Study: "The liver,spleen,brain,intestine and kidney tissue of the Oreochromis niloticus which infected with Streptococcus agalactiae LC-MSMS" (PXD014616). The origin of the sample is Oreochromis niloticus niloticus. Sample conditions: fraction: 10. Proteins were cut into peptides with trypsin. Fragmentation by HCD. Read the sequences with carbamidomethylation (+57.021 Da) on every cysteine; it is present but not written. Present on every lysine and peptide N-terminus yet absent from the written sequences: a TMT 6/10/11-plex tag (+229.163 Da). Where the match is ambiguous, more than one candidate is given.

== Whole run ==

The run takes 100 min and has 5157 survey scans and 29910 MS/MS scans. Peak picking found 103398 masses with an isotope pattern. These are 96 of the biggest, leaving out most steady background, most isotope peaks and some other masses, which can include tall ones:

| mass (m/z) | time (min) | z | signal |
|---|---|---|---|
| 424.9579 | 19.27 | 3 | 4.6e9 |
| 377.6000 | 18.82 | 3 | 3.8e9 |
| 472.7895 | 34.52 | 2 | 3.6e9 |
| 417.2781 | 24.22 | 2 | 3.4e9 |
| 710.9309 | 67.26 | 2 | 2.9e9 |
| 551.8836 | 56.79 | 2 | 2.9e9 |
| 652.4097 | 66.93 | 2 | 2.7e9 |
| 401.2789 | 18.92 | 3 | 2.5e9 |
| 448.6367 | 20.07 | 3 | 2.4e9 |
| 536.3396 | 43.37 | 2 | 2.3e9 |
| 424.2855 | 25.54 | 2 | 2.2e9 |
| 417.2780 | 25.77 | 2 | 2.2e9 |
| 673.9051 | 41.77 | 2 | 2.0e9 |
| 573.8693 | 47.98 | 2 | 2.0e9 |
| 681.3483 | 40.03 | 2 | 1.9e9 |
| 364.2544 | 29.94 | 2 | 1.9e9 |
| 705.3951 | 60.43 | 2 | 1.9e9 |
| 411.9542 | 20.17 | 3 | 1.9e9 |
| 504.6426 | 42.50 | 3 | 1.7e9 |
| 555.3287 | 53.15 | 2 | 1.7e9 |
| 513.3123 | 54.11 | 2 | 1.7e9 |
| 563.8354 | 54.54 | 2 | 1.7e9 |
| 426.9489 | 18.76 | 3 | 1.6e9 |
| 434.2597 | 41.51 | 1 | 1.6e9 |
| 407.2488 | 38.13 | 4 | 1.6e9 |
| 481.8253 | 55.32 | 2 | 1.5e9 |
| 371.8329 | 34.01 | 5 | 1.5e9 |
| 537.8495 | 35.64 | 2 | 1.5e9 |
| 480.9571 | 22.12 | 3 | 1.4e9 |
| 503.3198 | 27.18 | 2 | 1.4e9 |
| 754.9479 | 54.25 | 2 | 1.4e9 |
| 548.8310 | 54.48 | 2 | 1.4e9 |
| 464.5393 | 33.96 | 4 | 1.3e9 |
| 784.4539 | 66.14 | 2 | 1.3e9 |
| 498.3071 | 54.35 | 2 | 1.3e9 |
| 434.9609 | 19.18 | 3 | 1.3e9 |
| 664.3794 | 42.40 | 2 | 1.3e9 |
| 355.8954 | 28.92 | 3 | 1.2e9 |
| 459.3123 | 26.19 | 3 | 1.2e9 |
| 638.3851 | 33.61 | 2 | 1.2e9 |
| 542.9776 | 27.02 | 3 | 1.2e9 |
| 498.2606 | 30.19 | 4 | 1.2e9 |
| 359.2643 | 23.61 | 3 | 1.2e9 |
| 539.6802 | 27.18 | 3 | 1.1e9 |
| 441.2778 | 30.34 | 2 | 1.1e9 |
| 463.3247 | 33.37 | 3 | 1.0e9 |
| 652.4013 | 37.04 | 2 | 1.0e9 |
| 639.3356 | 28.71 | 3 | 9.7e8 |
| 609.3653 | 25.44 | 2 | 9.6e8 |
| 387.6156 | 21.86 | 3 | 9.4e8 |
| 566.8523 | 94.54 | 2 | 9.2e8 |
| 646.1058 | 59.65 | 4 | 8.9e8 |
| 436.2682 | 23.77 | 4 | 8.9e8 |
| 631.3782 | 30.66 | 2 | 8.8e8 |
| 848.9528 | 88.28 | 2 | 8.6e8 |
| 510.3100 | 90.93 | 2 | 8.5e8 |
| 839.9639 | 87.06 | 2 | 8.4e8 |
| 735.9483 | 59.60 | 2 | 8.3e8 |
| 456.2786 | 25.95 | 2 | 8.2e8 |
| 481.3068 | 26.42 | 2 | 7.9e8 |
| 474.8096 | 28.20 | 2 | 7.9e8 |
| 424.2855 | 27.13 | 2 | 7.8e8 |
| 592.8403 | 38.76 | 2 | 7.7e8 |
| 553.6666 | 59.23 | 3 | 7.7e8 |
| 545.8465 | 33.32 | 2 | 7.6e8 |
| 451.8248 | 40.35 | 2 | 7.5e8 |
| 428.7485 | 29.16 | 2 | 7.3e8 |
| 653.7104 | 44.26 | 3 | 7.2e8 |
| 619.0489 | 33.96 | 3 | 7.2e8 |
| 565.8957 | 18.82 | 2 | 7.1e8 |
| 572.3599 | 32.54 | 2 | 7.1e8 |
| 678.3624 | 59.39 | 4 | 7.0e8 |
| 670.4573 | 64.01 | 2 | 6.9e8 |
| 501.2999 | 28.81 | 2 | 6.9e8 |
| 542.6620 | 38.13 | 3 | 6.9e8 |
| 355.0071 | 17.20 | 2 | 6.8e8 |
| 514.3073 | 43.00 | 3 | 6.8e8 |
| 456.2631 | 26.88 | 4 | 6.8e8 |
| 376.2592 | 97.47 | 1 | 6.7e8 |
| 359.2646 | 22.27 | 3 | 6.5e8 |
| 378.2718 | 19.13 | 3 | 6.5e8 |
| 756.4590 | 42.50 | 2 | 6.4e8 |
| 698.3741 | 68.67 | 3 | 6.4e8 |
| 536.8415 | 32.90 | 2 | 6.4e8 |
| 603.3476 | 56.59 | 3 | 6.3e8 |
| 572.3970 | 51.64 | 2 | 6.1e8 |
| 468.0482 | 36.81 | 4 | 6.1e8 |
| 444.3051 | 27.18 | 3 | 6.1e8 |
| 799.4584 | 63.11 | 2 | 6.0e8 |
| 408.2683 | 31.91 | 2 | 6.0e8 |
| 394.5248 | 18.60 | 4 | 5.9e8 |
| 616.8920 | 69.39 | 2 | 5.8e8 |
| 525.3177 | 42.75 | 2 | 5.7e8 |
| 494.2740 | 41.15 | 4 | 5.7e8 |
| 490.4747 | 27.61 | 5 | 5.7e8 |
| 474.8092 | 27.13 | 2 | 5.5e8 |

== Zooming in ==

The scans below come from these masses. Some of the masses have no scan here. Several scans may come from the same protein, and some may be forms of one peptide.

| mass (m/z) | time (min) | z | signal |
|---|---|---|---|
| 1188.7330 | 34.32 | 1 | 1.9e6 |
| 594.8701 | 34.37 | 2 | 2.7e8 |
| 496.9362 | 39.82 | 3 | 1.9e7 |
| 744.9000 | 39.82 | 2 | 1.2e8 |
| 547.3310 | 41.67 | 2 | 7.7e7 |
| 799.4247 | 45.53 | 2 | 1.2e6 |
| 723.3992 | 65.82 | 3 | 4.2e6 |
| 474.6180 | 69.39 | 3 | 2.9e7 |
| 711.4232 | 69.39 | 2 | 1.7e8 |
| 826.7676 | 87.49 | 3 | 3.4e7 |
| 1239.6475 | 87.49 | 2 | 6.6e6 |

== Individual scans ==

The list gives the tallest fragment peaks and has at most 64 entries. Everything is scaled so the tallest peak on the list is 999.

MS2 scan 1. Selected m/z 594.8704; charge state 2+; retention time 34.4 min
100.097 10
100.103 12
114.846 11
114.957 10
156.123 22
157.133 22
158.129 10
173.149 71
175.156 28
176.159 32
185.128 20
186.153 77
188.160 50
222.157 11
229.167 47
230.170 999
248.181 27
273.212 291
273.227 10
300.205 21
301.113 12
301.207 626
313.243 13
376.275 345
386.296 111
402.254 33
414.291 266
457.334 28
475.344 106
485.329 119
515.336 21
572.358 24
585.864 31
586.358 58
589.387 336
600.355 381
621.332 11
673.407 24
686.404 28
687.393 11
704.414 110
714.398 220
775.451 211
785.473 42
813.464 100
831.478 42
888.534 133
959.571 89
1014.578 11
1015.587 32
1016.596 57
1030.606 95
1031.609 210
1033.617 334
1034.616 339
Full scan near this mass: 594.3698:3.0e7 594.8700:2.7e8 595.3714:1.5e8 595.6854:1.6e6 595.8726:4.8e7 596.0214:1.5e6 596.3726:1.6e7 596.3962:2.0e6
Fragment matches: y(1) +K 376.275; y(2) +V 475.344; y(3) +N 589.387; y(4) +D 704.414; y(5) +A 775.451; y(6) +I 888.534; b(1) +A 301.207; b(2) +I 414.291; b(3) +A 485.329; b(4) +D 600.355; b(5) +N 714.398; b(6) +V 813.464; y(3)-NH3 572.358; y(4)-H2O 686.404; y(4)-NH3 687.393; a(1) 273.212; a(2) 386.296; a(3) 457.334; a(6) 785.473; p-H2O++ 585.864; p-NH3++ 586.358; int IA-CO 157.133; int IA 185.128; int ADN 301.113; intact tag 230.170
Best hit: AIADNVK [99%]
From: a variant or close relative of Triosephosphate isomerase (TPI1, A0A669F7U7)

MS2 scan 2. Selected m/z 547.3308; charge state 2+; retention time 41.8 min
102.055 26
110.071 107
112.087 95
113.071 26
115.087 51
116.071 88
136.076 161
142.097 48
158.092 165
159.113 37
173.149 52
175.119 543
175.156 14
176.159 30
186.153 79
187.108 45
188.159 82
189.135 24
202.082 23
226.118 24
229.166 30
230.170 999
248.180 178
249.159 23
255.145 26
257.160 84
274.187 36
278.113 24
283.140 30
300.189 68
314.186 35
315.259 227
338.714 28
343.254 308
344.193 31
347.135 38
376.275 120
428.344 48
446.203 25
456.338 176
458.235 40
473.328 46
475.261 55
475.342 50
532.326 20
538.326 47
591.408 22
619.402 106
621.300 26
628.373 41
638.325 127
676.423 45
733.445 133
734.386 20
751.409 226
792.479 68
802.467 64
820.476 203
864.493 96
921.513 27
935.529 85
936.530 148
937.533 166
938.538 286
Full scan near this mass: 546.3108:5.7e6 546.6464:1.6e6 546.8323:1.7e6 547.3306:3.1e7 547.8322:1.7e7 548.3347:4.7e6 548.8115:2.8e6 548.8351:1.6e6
Fragment matches: y(1) +R 175.119; y(2) +V 274.187; y(5) +GGS 475.261; y(6) +Y 638.325; y(7) +I 751.409; b(1) +I 343.254; b(2) +I 456.338; b(3) +Y 619.402; b(4) +G 676.423; b(5) +G 733.445; b(6) +S 820.476; y(1)-NH3 158.092; y(2)-NH3 257.160; y(3)-NH3 344.193; y(5)-NH3 458.235; y(6)-NH3 621.300; y(7)-NH3 734.386; b(6)-H2O 802.467; a(1) 315.259; a(2) 428.344; a(3) 591.408; a(6) 792.479; p-H2O++ 538.326; int SV-CO 159.113; int SV 187.108; int GGS 202.082; int YGG 278.113; imm. R-NH3 112.087; imm. Y 136.076; intact tag 230.170
Best hit: IIYGGSVR [99%]
From: a variant or close relative of Triosephosphate isomerase (TPI1, A0A669F7U7)

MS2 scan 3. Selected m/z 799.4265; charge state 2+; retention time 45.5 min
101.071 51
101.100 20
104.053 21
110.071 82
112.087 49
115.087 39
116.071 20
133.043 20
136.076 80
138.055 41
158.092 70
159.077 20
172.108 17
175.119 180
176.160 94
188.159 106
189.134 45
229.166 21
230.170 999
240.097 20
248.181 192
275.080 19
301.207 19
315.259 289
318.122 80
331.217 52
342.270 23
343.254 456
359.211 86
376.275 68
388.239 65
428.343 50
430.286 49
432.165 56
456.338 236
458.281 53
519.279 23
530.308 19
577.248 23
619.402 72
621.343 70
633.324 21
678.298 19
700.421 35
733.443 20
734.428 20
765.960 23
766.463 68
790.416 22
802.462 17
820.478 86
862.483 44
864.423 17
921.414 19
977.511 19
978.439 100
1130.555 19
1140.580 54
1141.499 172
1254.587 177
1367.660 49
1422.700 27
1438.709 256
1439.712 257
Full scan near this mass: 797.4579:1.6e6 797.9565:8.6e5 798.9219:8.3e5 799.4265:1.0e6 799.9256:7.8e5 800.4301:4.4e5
Fragment matches: y(1) +R 175.119; y(5) 577.248; y(6) +T 678.298; y(9) +GSV 921.414; y(10) +G 978.439; y(11) +Y 1141.499; y(12) +I 1254.587; b(1) +I 343.254; b(2) +I 456.338; b(3) +Y 619.402; b(5) +GG 733.443; b(6) +S 820.478; y(1)-NH3 158.092; y(2)-NH3 318.122; y(3)-NH3 432.165; b(6)-H2O 802.462; a(1) 315.259; a(2) 428.343; int TG 159.077; int NC 275.080; imm. R-NH3 112.087; imm. C(cam) 133.043; imm. Y 136.076; intact tag 230.170
Best hit: IIYGGSVTGANCR via the M+1 peak [99%]
From: a variant or close relative of Triosephosphate isomerase (TPI1, A0A669F7U7)

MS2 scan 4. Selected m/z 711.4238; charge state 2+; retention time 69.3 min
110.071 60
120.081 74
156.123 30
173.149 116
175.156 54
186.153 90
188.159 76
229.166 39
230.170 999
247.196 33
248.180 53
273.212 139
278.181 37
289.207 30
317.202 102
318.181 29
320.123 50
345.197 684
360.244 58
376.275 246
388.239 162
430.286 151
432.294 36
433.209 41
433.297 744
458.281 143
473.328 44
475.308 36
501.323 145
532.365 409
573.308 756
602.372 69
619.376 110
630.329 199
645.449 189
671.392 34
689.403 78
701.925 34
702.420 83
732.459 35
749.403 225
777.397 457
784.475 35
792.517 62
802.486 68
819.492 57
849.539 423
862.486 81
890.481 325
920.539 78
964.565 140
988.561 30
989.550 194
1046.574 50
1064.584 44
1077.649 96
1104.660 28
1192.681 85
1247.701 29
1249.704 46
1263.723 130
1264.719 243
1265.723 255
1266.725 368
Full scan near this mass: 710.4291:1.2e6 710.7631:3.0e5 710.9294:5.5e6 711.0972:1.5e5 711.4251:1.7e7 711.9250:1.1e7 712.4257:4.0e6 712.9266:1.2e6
Fragment matches: y(1) +K 376.275; y(2) +G 433.297; y(3) +V 532.365; y(4) +I 645.449; y(5) +F 792.517; y(6) +G 849.539; y(7) +D 964.565; y(8) +I 1077.649; b(1) +D 345.197; b(2) +I 458.281; b(3) +D 573.308; b(4) +G 630.329; b(5) +F 777.397; b(6) +I 890.481; b(7) +V 989.550; b(8) +G 1046.574; a(1) 317.202; a(2) 430.286; a(5) 749.403; a(6) 862.486; p-H2O++ 702.420; int GFI 318.181; int DGF 320.123; int IDGF 433.209; imm. F 120.081; intact tag 230.170
Best hit: DIDGFIVGK [99%]
From: a variant or close relative of Triosephosphate isomerase (TPI1, A0A669F7U7)
Probable second peptide in the scan: SAITSLWGK/2 at m/z 710.93, with b(2) 388.239; b(3) 501.323; b(4) 602.372; y(3) 619.376; b(5) 689.403; y(4) 732.459; b(6) 802.486; y(5) 819.492; y(6) 920.539; b(7) 988.561; y(8) 1104.660

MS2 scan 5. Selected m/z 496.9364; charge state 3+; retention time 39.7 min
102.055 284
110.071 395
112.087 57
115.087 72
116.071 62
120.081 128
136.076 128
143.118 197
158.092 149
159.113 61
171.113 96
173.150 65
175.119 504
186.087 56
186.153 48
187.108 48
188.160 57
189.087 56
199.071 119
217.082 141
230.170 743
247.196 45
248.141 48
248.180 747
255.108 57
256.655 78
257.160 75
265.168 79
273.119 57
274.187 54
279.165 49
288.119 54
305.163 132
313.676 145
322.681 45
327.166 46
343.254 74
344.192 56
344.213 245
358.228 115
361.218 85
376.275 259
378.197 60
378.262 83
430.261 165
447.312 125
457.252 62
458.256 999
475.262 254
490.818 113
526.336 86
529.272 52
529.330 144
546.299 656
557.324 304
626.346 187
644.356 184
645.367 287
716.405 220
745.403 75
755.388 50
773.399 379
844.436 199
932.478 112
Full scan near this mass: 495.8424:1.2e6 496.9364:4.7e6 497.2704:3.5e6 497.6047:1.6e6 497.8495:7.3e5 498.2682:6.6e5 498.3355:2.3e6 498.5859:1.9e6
Fragment matches: y(1) +R 175.119; y(2) +V 274.187; y(3) +S 361.218; y(4) +N 475.262; y(5) +A 546.299; y(6) +V 645.367; y(7) +A 716.405; y(9) +SE 932.478; b(1) +N 344.213; b(2) +N 458.256; b(3) +V 557.324; b(4) +S 644.356; b(5) +E 773.399; b(6) +A 844.436; y(1)-NH3 158.092; y(2)-NH3 257.160; y(3)-NH3 344.192; y(4)-H2O 457.252; y(5)-NH3 529.272; b(4)-H2O 626.346; b(5)-H2O 755.388; a(2) 430.261; a(3) 529.330; a(5) 745.403; int AV-CO 143.118; int VS-CO 159.113; int AV 171.113; int AN 186.087; int VS 187.108; int SE-CO 189.087; int SE-H2O 199.071; int SE 217.082; int ANS-H2O 255.108; int ANS 273.119; int SEA 288.119; imm. E 102.055; imm. R-NH3 112.087; intact tag 230.170
Best hit: NNVSEAVANSVR [99%]
From: a variant or close relative of Triosephosphate isomerase (TPI1, A0A669F7U7)

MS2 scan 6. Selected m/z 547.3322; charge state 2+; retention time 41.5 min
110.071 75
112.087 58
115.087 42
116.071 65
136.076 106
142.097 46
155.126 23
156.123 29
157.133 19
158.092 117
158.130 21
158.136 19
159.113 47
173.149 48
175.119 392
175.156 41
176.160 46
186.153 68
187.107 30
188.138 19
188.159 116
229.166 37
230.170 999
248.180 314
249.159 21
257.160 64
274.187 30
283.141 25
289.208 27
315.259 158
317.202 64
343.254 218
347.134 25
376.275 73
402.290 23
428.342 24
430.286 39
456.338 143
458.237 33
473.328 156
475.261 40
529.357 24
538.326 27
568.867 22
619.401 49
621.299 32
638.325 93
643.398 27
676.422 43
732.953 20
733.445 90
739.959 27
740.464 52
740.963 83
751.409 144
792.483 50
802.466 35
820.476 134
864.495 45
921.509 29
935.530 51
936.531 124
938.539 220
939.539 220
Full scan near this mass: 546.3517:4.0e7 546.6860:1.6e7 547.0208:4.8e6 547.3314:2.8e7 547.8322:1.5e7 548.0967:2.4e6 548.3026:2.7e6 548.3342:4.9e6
The same precursor as scan 2 and at about the same time. Shared peaks include scan 2's b(4), b(5), b(6), y(1), y(2), y(5), y(6) and y(7).
Fragment matches: y(1) +R 175.119; y(2) +V 274.187; y(5) +GGS 475.261; y(6) +Y 638.325; y(7) +I 751.409; b(1) +I 343.254; b(2) +I 456.338; b(3) +Y 619.401; b(4) +G 676.422; b(5) +G 733.445; b(6) +S 820.476; y(1)-NH3 158.092; y(2)-NH3 257.160; y(5)-NH3 458.237; y(6)-NH3 621.299; b(6)-H2O 802.466; a(1) 315.259; a(2) 428.342; a(6) 792.483; p-H2O++ 538.326; imm. R-NH3 112.087; imm. Y 136.076; intact tag 230.170
Best hit: IIYGGSVR [99%]
From: a variant or close relative of Triosephosphate isomerase (TPI1, A0A669F7U7)

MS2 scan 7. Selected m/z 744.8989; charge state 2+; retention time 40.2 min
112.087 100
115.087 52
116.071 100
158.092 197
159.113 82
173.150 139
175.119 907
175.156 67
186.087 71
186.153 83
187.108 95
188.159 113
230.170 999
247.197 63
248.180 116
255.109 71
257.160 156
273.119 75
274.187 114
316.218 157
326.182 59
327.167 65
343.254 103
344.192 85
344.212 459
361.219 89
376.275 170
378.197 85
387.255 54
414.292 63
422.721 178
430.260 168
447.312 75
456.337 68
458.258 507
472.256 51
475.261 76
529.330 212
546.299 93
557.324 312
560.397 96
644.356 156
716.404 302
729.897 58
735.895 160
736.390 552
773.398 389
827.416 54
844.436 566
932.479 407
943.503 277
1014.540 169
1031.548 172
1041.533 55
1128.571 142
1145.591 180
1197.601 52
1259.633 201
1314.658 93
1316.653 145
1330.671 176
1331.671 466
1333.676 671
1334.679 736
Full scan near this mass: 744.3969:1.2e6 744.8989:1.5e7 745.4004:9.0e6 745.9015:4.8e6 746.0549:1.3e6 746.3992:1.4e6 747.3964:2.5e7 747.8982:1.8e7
The same neutral mass as scan 5, at another charge and at about the same time. Recurring here: that scan's b(6), y(1), y(2), y(3), y(4), y(5), y(7) and y(9).
Fragment matches: y(1) +R 175.119; y(2) +V 274.187; y(3) +S 361.219; y(4) +N 475.261; y(5) +A 546.299; y(7) +AV 716.404; y(9) +SE 932.479; y(10) +V 1031.548; y(11) +N 1145.591; b(1) +N 344.212; b(2) +N 458.258; b(3) +V 557.324; b(4) +S 644.356; b(5) +E 773.398; b(6) +A 844.436; b(7) +V 943.503; b(8) +A 1014.540; y(1)-NH3 158.092; y(2)-NH3 257.160; y(3)-NH3 344.192; b(6)-NH3 827.416; b(10)-H2O 1197.601; a(1) 316.218; a(2) 430.260; a(3) 529.330; p-H2O++ 735.895; p-NH3++ 736.390; int VS-CO 159.113; int AN 186.087; int VS 187.108; int ANS-H2O 255.109; int ANS 273.119; imm. R-NH3 112.087; intact tag 230.170
Best hit: NNVSEAVANSVR [99%]
From: a variant or close relative of Triosephosphate isomerase (TPI1, A0A669F7U7)

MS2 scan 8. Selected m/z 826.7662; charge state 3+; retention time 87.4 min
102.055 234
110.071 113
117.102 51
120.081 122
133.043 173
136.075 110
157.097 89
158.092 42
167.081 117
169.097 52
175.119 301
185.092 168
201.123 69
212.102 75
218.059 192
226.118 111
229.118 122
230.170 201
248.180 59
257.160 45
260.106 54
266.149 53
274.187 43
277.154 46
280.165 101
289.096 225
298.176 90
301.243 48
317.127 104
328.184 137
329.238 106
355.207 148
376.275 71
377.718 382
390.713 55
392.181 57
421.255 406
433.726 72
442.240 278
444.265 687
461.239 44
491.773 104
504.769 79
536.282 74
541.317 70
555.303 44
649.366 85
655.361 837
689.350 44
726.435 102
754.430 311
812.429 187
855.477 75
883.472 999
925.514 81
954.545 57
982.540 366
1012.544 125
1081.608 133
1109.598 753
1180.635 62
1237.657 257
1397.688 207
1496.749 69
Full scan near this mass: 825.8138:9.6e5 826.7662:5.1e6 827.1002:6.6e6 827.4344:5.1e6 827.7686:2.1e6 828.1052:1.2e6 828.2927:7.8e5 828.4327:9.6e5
Fragment matches: y(1) +R 175.119; y(2) +V 274.187; y(3) +F 421.255; y(4) +D 536.282; y(5) +L 649.366; y(6) +Y 812.429; y(7) +I 925.514; y(8) +S 1012.544; y(9) +P 1109.598; y(9)++ 555.303; y(10) +A 1180.635; y(11) +G 1237.657; y(12) +C 1397.688; y(13) +V 1496.749; b(1) +V 329.238; b(2) +D 444.265; b(3) +P 541.317; b(4) +N 655.361; b(5) +V 754.430; b(6) +E 883.472; b(7) +V 982.540; b(8) +V 1081.608; y(1)-NH3 158.092; y(2)-NH3 257.160; a(1) 301.243; a(5) 726.435; a(6) 855.477; a(7) 954.545; int PS-CO 157.097; int PS-H2O 167.081; int AP 169.097; int PS 185.092; int SI 201.123; int PN 212.102; int CG 218.059; int GAP 226.118; int VE 229.118; int VC 260.106; int IY 277.154; int PSI-H2O 280.165; int CGA 289.096; int PSI 298.176; int VCG 317.127; int VEV 328.184; int YLD 392.181; int PSIY 461.239; int PSIYLD 689.350; imm. E 102.055; imm. F 120.081; imm. C(cam) 133.043; imm. Y 136.075; intact tag 230.170
Best hit: VDPNVEVVCGAPSIYLDFVR [99%]
From: a variant or close relative of Triosephosphate isomerase (TPI1, A0A669F7U7)

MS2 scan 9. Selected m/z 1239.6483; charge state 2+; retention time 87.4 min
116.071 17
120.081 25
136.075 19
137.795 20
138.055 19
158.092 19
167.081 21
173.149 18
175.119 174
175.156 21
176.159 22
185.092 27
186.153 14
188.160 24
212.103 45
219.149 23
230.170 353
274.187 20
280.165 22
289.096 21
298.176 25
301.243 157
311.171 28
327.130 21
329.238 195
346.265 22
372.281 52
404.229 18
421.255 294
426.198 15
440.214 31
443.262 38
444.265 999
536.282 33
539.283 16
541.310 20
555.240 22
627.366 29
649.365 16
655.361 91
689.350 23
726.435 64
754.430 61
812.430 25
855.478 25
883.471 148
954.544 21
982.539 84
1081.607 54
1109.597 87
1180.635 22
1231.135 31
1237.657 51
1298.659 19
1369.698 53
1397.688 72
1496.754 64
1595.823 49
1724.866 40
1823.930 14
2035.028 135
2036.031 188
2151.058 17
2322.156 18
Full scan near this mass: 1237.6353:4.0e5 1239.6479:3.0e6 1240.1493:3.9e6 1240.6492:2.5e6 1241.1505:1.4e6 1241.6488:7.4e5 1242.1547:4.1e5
The same neutral mass as scan 8, at another charge and at about the same time. The peaks in common include scan 8's y(4), y(5), y(6), y(9), y(10), y(11), y(12) and y(13).
Fragment matches: y(1) +R 175.119; y(2) +V 274.187; y(3) +F 421.255; y(4) +D 536.282; y(5) +L 649.365; y(6) +Y 812.430; y(9) +PSI 1109.597; y(10) +A 1180.635; y(11) +G 1237.657; y(12) +C 1397.688; y(13) +V 1496.754; y(14) +V 1595.823; y(15) +E 1724.866; y(16) +V 1823.930; y(18) +PN 2035.028; b(1) +V 329.238; b(2) +D 444.265; b(4) +PN 655.361; b(5) +V 754.430; b(6) +E 883.471; b(7) +V 982.539; b(8) +V 1081.607; b(10) +CG 1298.659; b(11) +A 1369.698; y(1)-NH3 158.092; y(3)-NH3 404.229; a(1) 301.243; a(4) 627.366; a(5) 726.435; a(6) 855.478; a(7) 954.544; p-NH3++ 1231.135; int PS-H2O 167.081; int PS 185.092; int PN 212.103; int PSI-H2O 280.165; int CGA 289.096; int PSI 298.176; int PNV 311.171; int DPN 327.130; int DPNV 426.198; int PNVE 440.214; int PNVEV 539.283; int PSIYLD 689.350; imm. F 120.081; imm. Y 136.075; intact tag 230.170; y(18) isotope 2036.031
Best hit: VDPNVEVVCGAPSIYLDFVR [99%]
From: a variant or close relative of Triosephosphate isomerase (TPI1, A0A669F7U7)

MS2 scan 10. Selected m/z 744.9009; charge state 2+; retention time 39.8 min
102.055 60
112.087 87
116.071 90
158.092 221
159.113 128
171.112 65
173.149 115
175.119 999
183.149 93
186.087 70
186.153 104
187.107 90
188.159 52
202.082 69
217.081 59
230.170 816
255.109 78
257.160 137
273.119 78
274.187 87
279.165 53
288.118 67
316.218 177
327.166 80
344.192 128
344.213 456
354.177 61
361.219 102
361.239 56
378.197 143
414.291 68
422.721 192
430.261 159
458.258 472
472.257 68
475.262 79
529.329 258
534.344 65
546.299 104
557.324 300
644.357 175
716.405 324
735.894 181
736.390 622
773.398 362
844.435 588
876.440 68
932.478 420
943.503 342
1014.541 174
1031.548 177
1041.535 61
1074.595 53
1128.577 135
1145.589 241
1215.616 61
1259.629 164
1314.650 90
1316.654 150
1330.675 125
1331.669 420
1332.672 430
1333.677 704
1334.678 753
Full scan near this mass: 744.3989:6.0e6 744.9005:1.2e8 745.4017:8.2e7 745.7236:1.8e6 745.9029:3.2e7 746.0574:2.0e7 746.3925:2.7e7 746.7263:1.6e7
Same neutral mass as scan 5, in a different charge state and at about the same time. The peaks in common include that scan's b(6), y(1), y(2), y(3), y(4), y(5), y(7) and y(9).
Fragment matches: y(1) +R 175.119; y(2) +V 274.187; y(3) +S 361.219; y(4) +N 475.262; y(5) +A 546.299; y(7) +AV 716.405; y(9) +SE 932.478; y(10) +V 1031.548; y(11) +N 1145.589; b(1) +N 344.213; b(2) +N 458.258; b(3) +V 557.324; b(4) +S 644.357; b(5) +E 773.398; b(6) +A 844.435; b(7) +V 943.503; b(8) +A 1014.541; b(9) +N 1128.577; b(10) +S 1215.616; y(1)-NH3 158.092; y(2)-NH3 257.160; y(3)-NH3 344.192; a(1) 316.218; a(2) 430.261; a(3) 529.329; p-H2O++ 735.894; p-NH3++ 736.390; int VS-CO 159.113; int AV 171.112; int AN 186.087; int VS 187.107; int NS 202.082; int SE 217.081; int ANS-H2O 255.109; int ANS 273.119; int SEA 288.118; imm. E 102.055; imm. R-NH3 112.087; intact tag 230.170
Best hit: NNVSEAVANSVR [99%]
From: a variant or close relative of Triosephosphate isomerase (TPI1, A0A669F7U7)

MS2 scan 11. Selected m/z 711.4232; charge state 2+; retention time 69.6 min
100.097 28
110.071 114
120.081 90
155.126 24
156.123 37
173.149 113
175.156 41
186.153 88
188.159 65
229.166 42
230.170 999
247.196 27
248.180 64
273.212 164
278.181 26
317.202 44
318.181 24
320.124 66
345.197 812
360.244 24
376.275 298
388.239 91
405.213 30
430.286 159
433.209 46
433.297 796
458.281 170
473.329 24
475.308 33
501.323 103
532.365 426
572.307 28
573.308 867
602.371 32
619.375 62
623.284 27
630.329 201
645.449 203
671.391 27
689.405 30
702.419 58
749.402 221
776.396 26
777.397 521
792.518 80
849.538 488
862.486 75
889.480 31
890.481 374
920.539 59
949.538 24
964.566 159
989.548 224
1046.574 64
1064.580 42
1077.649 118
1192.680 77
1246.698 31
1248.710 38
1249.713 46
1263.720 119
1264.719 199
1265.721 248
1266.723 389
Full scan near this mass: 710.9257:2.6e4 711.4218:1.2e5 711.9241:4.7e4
Same precursor as scan 4 and at about the same time. Recurring here: that scan's y(1), y(2), y(3), y(4), y(5), y(6), y(7) and y(8).
Fragment matches: y(1) +K 376.275; y(2) +G 433.297; y(3) +V 532.365; y(4) +I 645.449; y(5) +F 792.518; y(6) +G 849.538; y(7) +D 964.566; y(8) +I 1077.649; b(1) +D 345.197; b(2) +I 458.281; b(3) +D 573.308; b(4) +G 630.329; b(5) +F 777.397; b(6) +I 890.481; b(7) +V 989.548; b(8) +G 1046.574; a(1) 317.202; a(2) 430.286; a(5) 749.402; a(6) 862.486; p-H2O++ 702.419; int GFI 318.181; int DGF 320.124; int IDGF 433.209; imm. F 120.081; intact tag 230.170
Best hit: DIDGFIVGK [99%]
From: a variant or close relative of Triosephosphate isomerase (TPI1, A0A669F7U7)
Probable second peptide in the scan: SAITSLWGK/2 at m/z 710.93, with b(2) 388.239; b(3) 501.323; b(4) 602.371; y(3) 619.375; b(5) 689.405; y(6) 920.539

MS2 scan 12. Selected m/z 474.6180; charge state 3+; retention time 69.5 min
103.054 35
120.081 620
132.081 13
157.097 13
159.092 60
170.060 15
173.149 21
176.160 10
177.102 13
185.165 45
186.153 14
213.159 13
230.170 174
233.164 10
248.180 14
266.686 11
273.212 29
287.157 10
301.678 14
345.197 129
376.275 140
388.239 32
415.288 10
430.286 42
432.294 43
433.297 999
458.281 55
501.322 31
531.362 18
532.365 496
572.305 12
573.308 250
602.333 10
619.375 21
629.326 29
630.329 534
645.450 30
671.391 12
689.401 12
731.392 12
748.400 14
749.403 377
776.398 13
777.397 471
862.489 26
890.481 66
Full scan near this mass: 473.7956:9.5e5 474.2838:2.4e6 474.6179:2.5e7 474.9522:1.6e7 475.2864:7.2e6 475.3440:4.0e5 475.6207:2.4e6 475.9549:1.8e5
Same neutral mass as scan 11, in a different charge state and at about the same time. The peaks in common include that scan's b(3), b(4), b(5), b(6), y(1), y(2), y(3) and y(4).
Fragment matches: y(1) +K 376.275; y(2) +G 433.297; y(3) +V 532.365; y(3)++ 266.686; y(4) +I 645.450; b(1) +D 345.197; b(2) +I 458.281; b(3) +D 573.308; b(4) +G 630.329; b(5) +F 777.397; b(6) +I 890.481; y(2)-H2O 415.288; a(2) 430.286; a(4) 602.333; a(5) 749.403; a(6) 862.489; int VG 157.097; int IV-CO 185.165; int IV 213.159; imm. F 120.081; intact tag 230.170
Best hit: DIDGFIVGK [99%]
From: a variant or close relative of Triosephosphate isomerase (TPI1, A0A669F7U7)

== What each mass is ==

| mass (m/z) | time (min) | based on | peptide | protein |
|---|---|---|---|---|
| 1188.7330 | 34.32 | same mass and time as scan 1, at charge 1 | AIADNVK | a variant or close relative of TPI1 |
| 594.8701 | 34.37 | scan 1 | AIADNVK | a variant or close relative of TPI1 |
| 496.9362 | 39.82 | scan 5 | NNVSEAVANSVR | a variant or close relative of TPI1 |
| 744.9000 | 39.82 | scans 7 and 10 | NNVSEAVANSVR | a variant or close relative of TPI1 |
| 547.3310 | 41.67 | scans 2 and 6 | IIYGGSVR | a variant or close relative of TPI1 |
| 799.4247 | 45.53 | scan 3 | IIYGGSVTGANCR via the M+1 peak | a variant or close relative of TPI1 |
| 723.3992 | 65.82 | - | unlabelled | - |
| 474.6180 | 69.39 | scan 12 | DIDGFIVGK | a variant or close relative of TPI1 |
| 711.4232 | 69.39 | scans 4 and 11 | DIDGFIVGK | a variant or close relative of TPI1 |
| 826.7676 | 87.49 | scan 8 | VDPNVEVVCGAPSIYLDFVR | a variant or close relative of TPI1 |
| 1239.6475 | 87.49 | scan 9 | VDPNVEVVCGAPSIYLDFVR | a variant or close relative of TPI1 |

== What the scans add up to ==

- Scans 1, 2, 3, 4, 5, 6, 7, 8, 9, 10, 11 and 12: 6 peptides of Triosephosphate isomerase (TPI1, A0A669F7U7) or of its close relatives.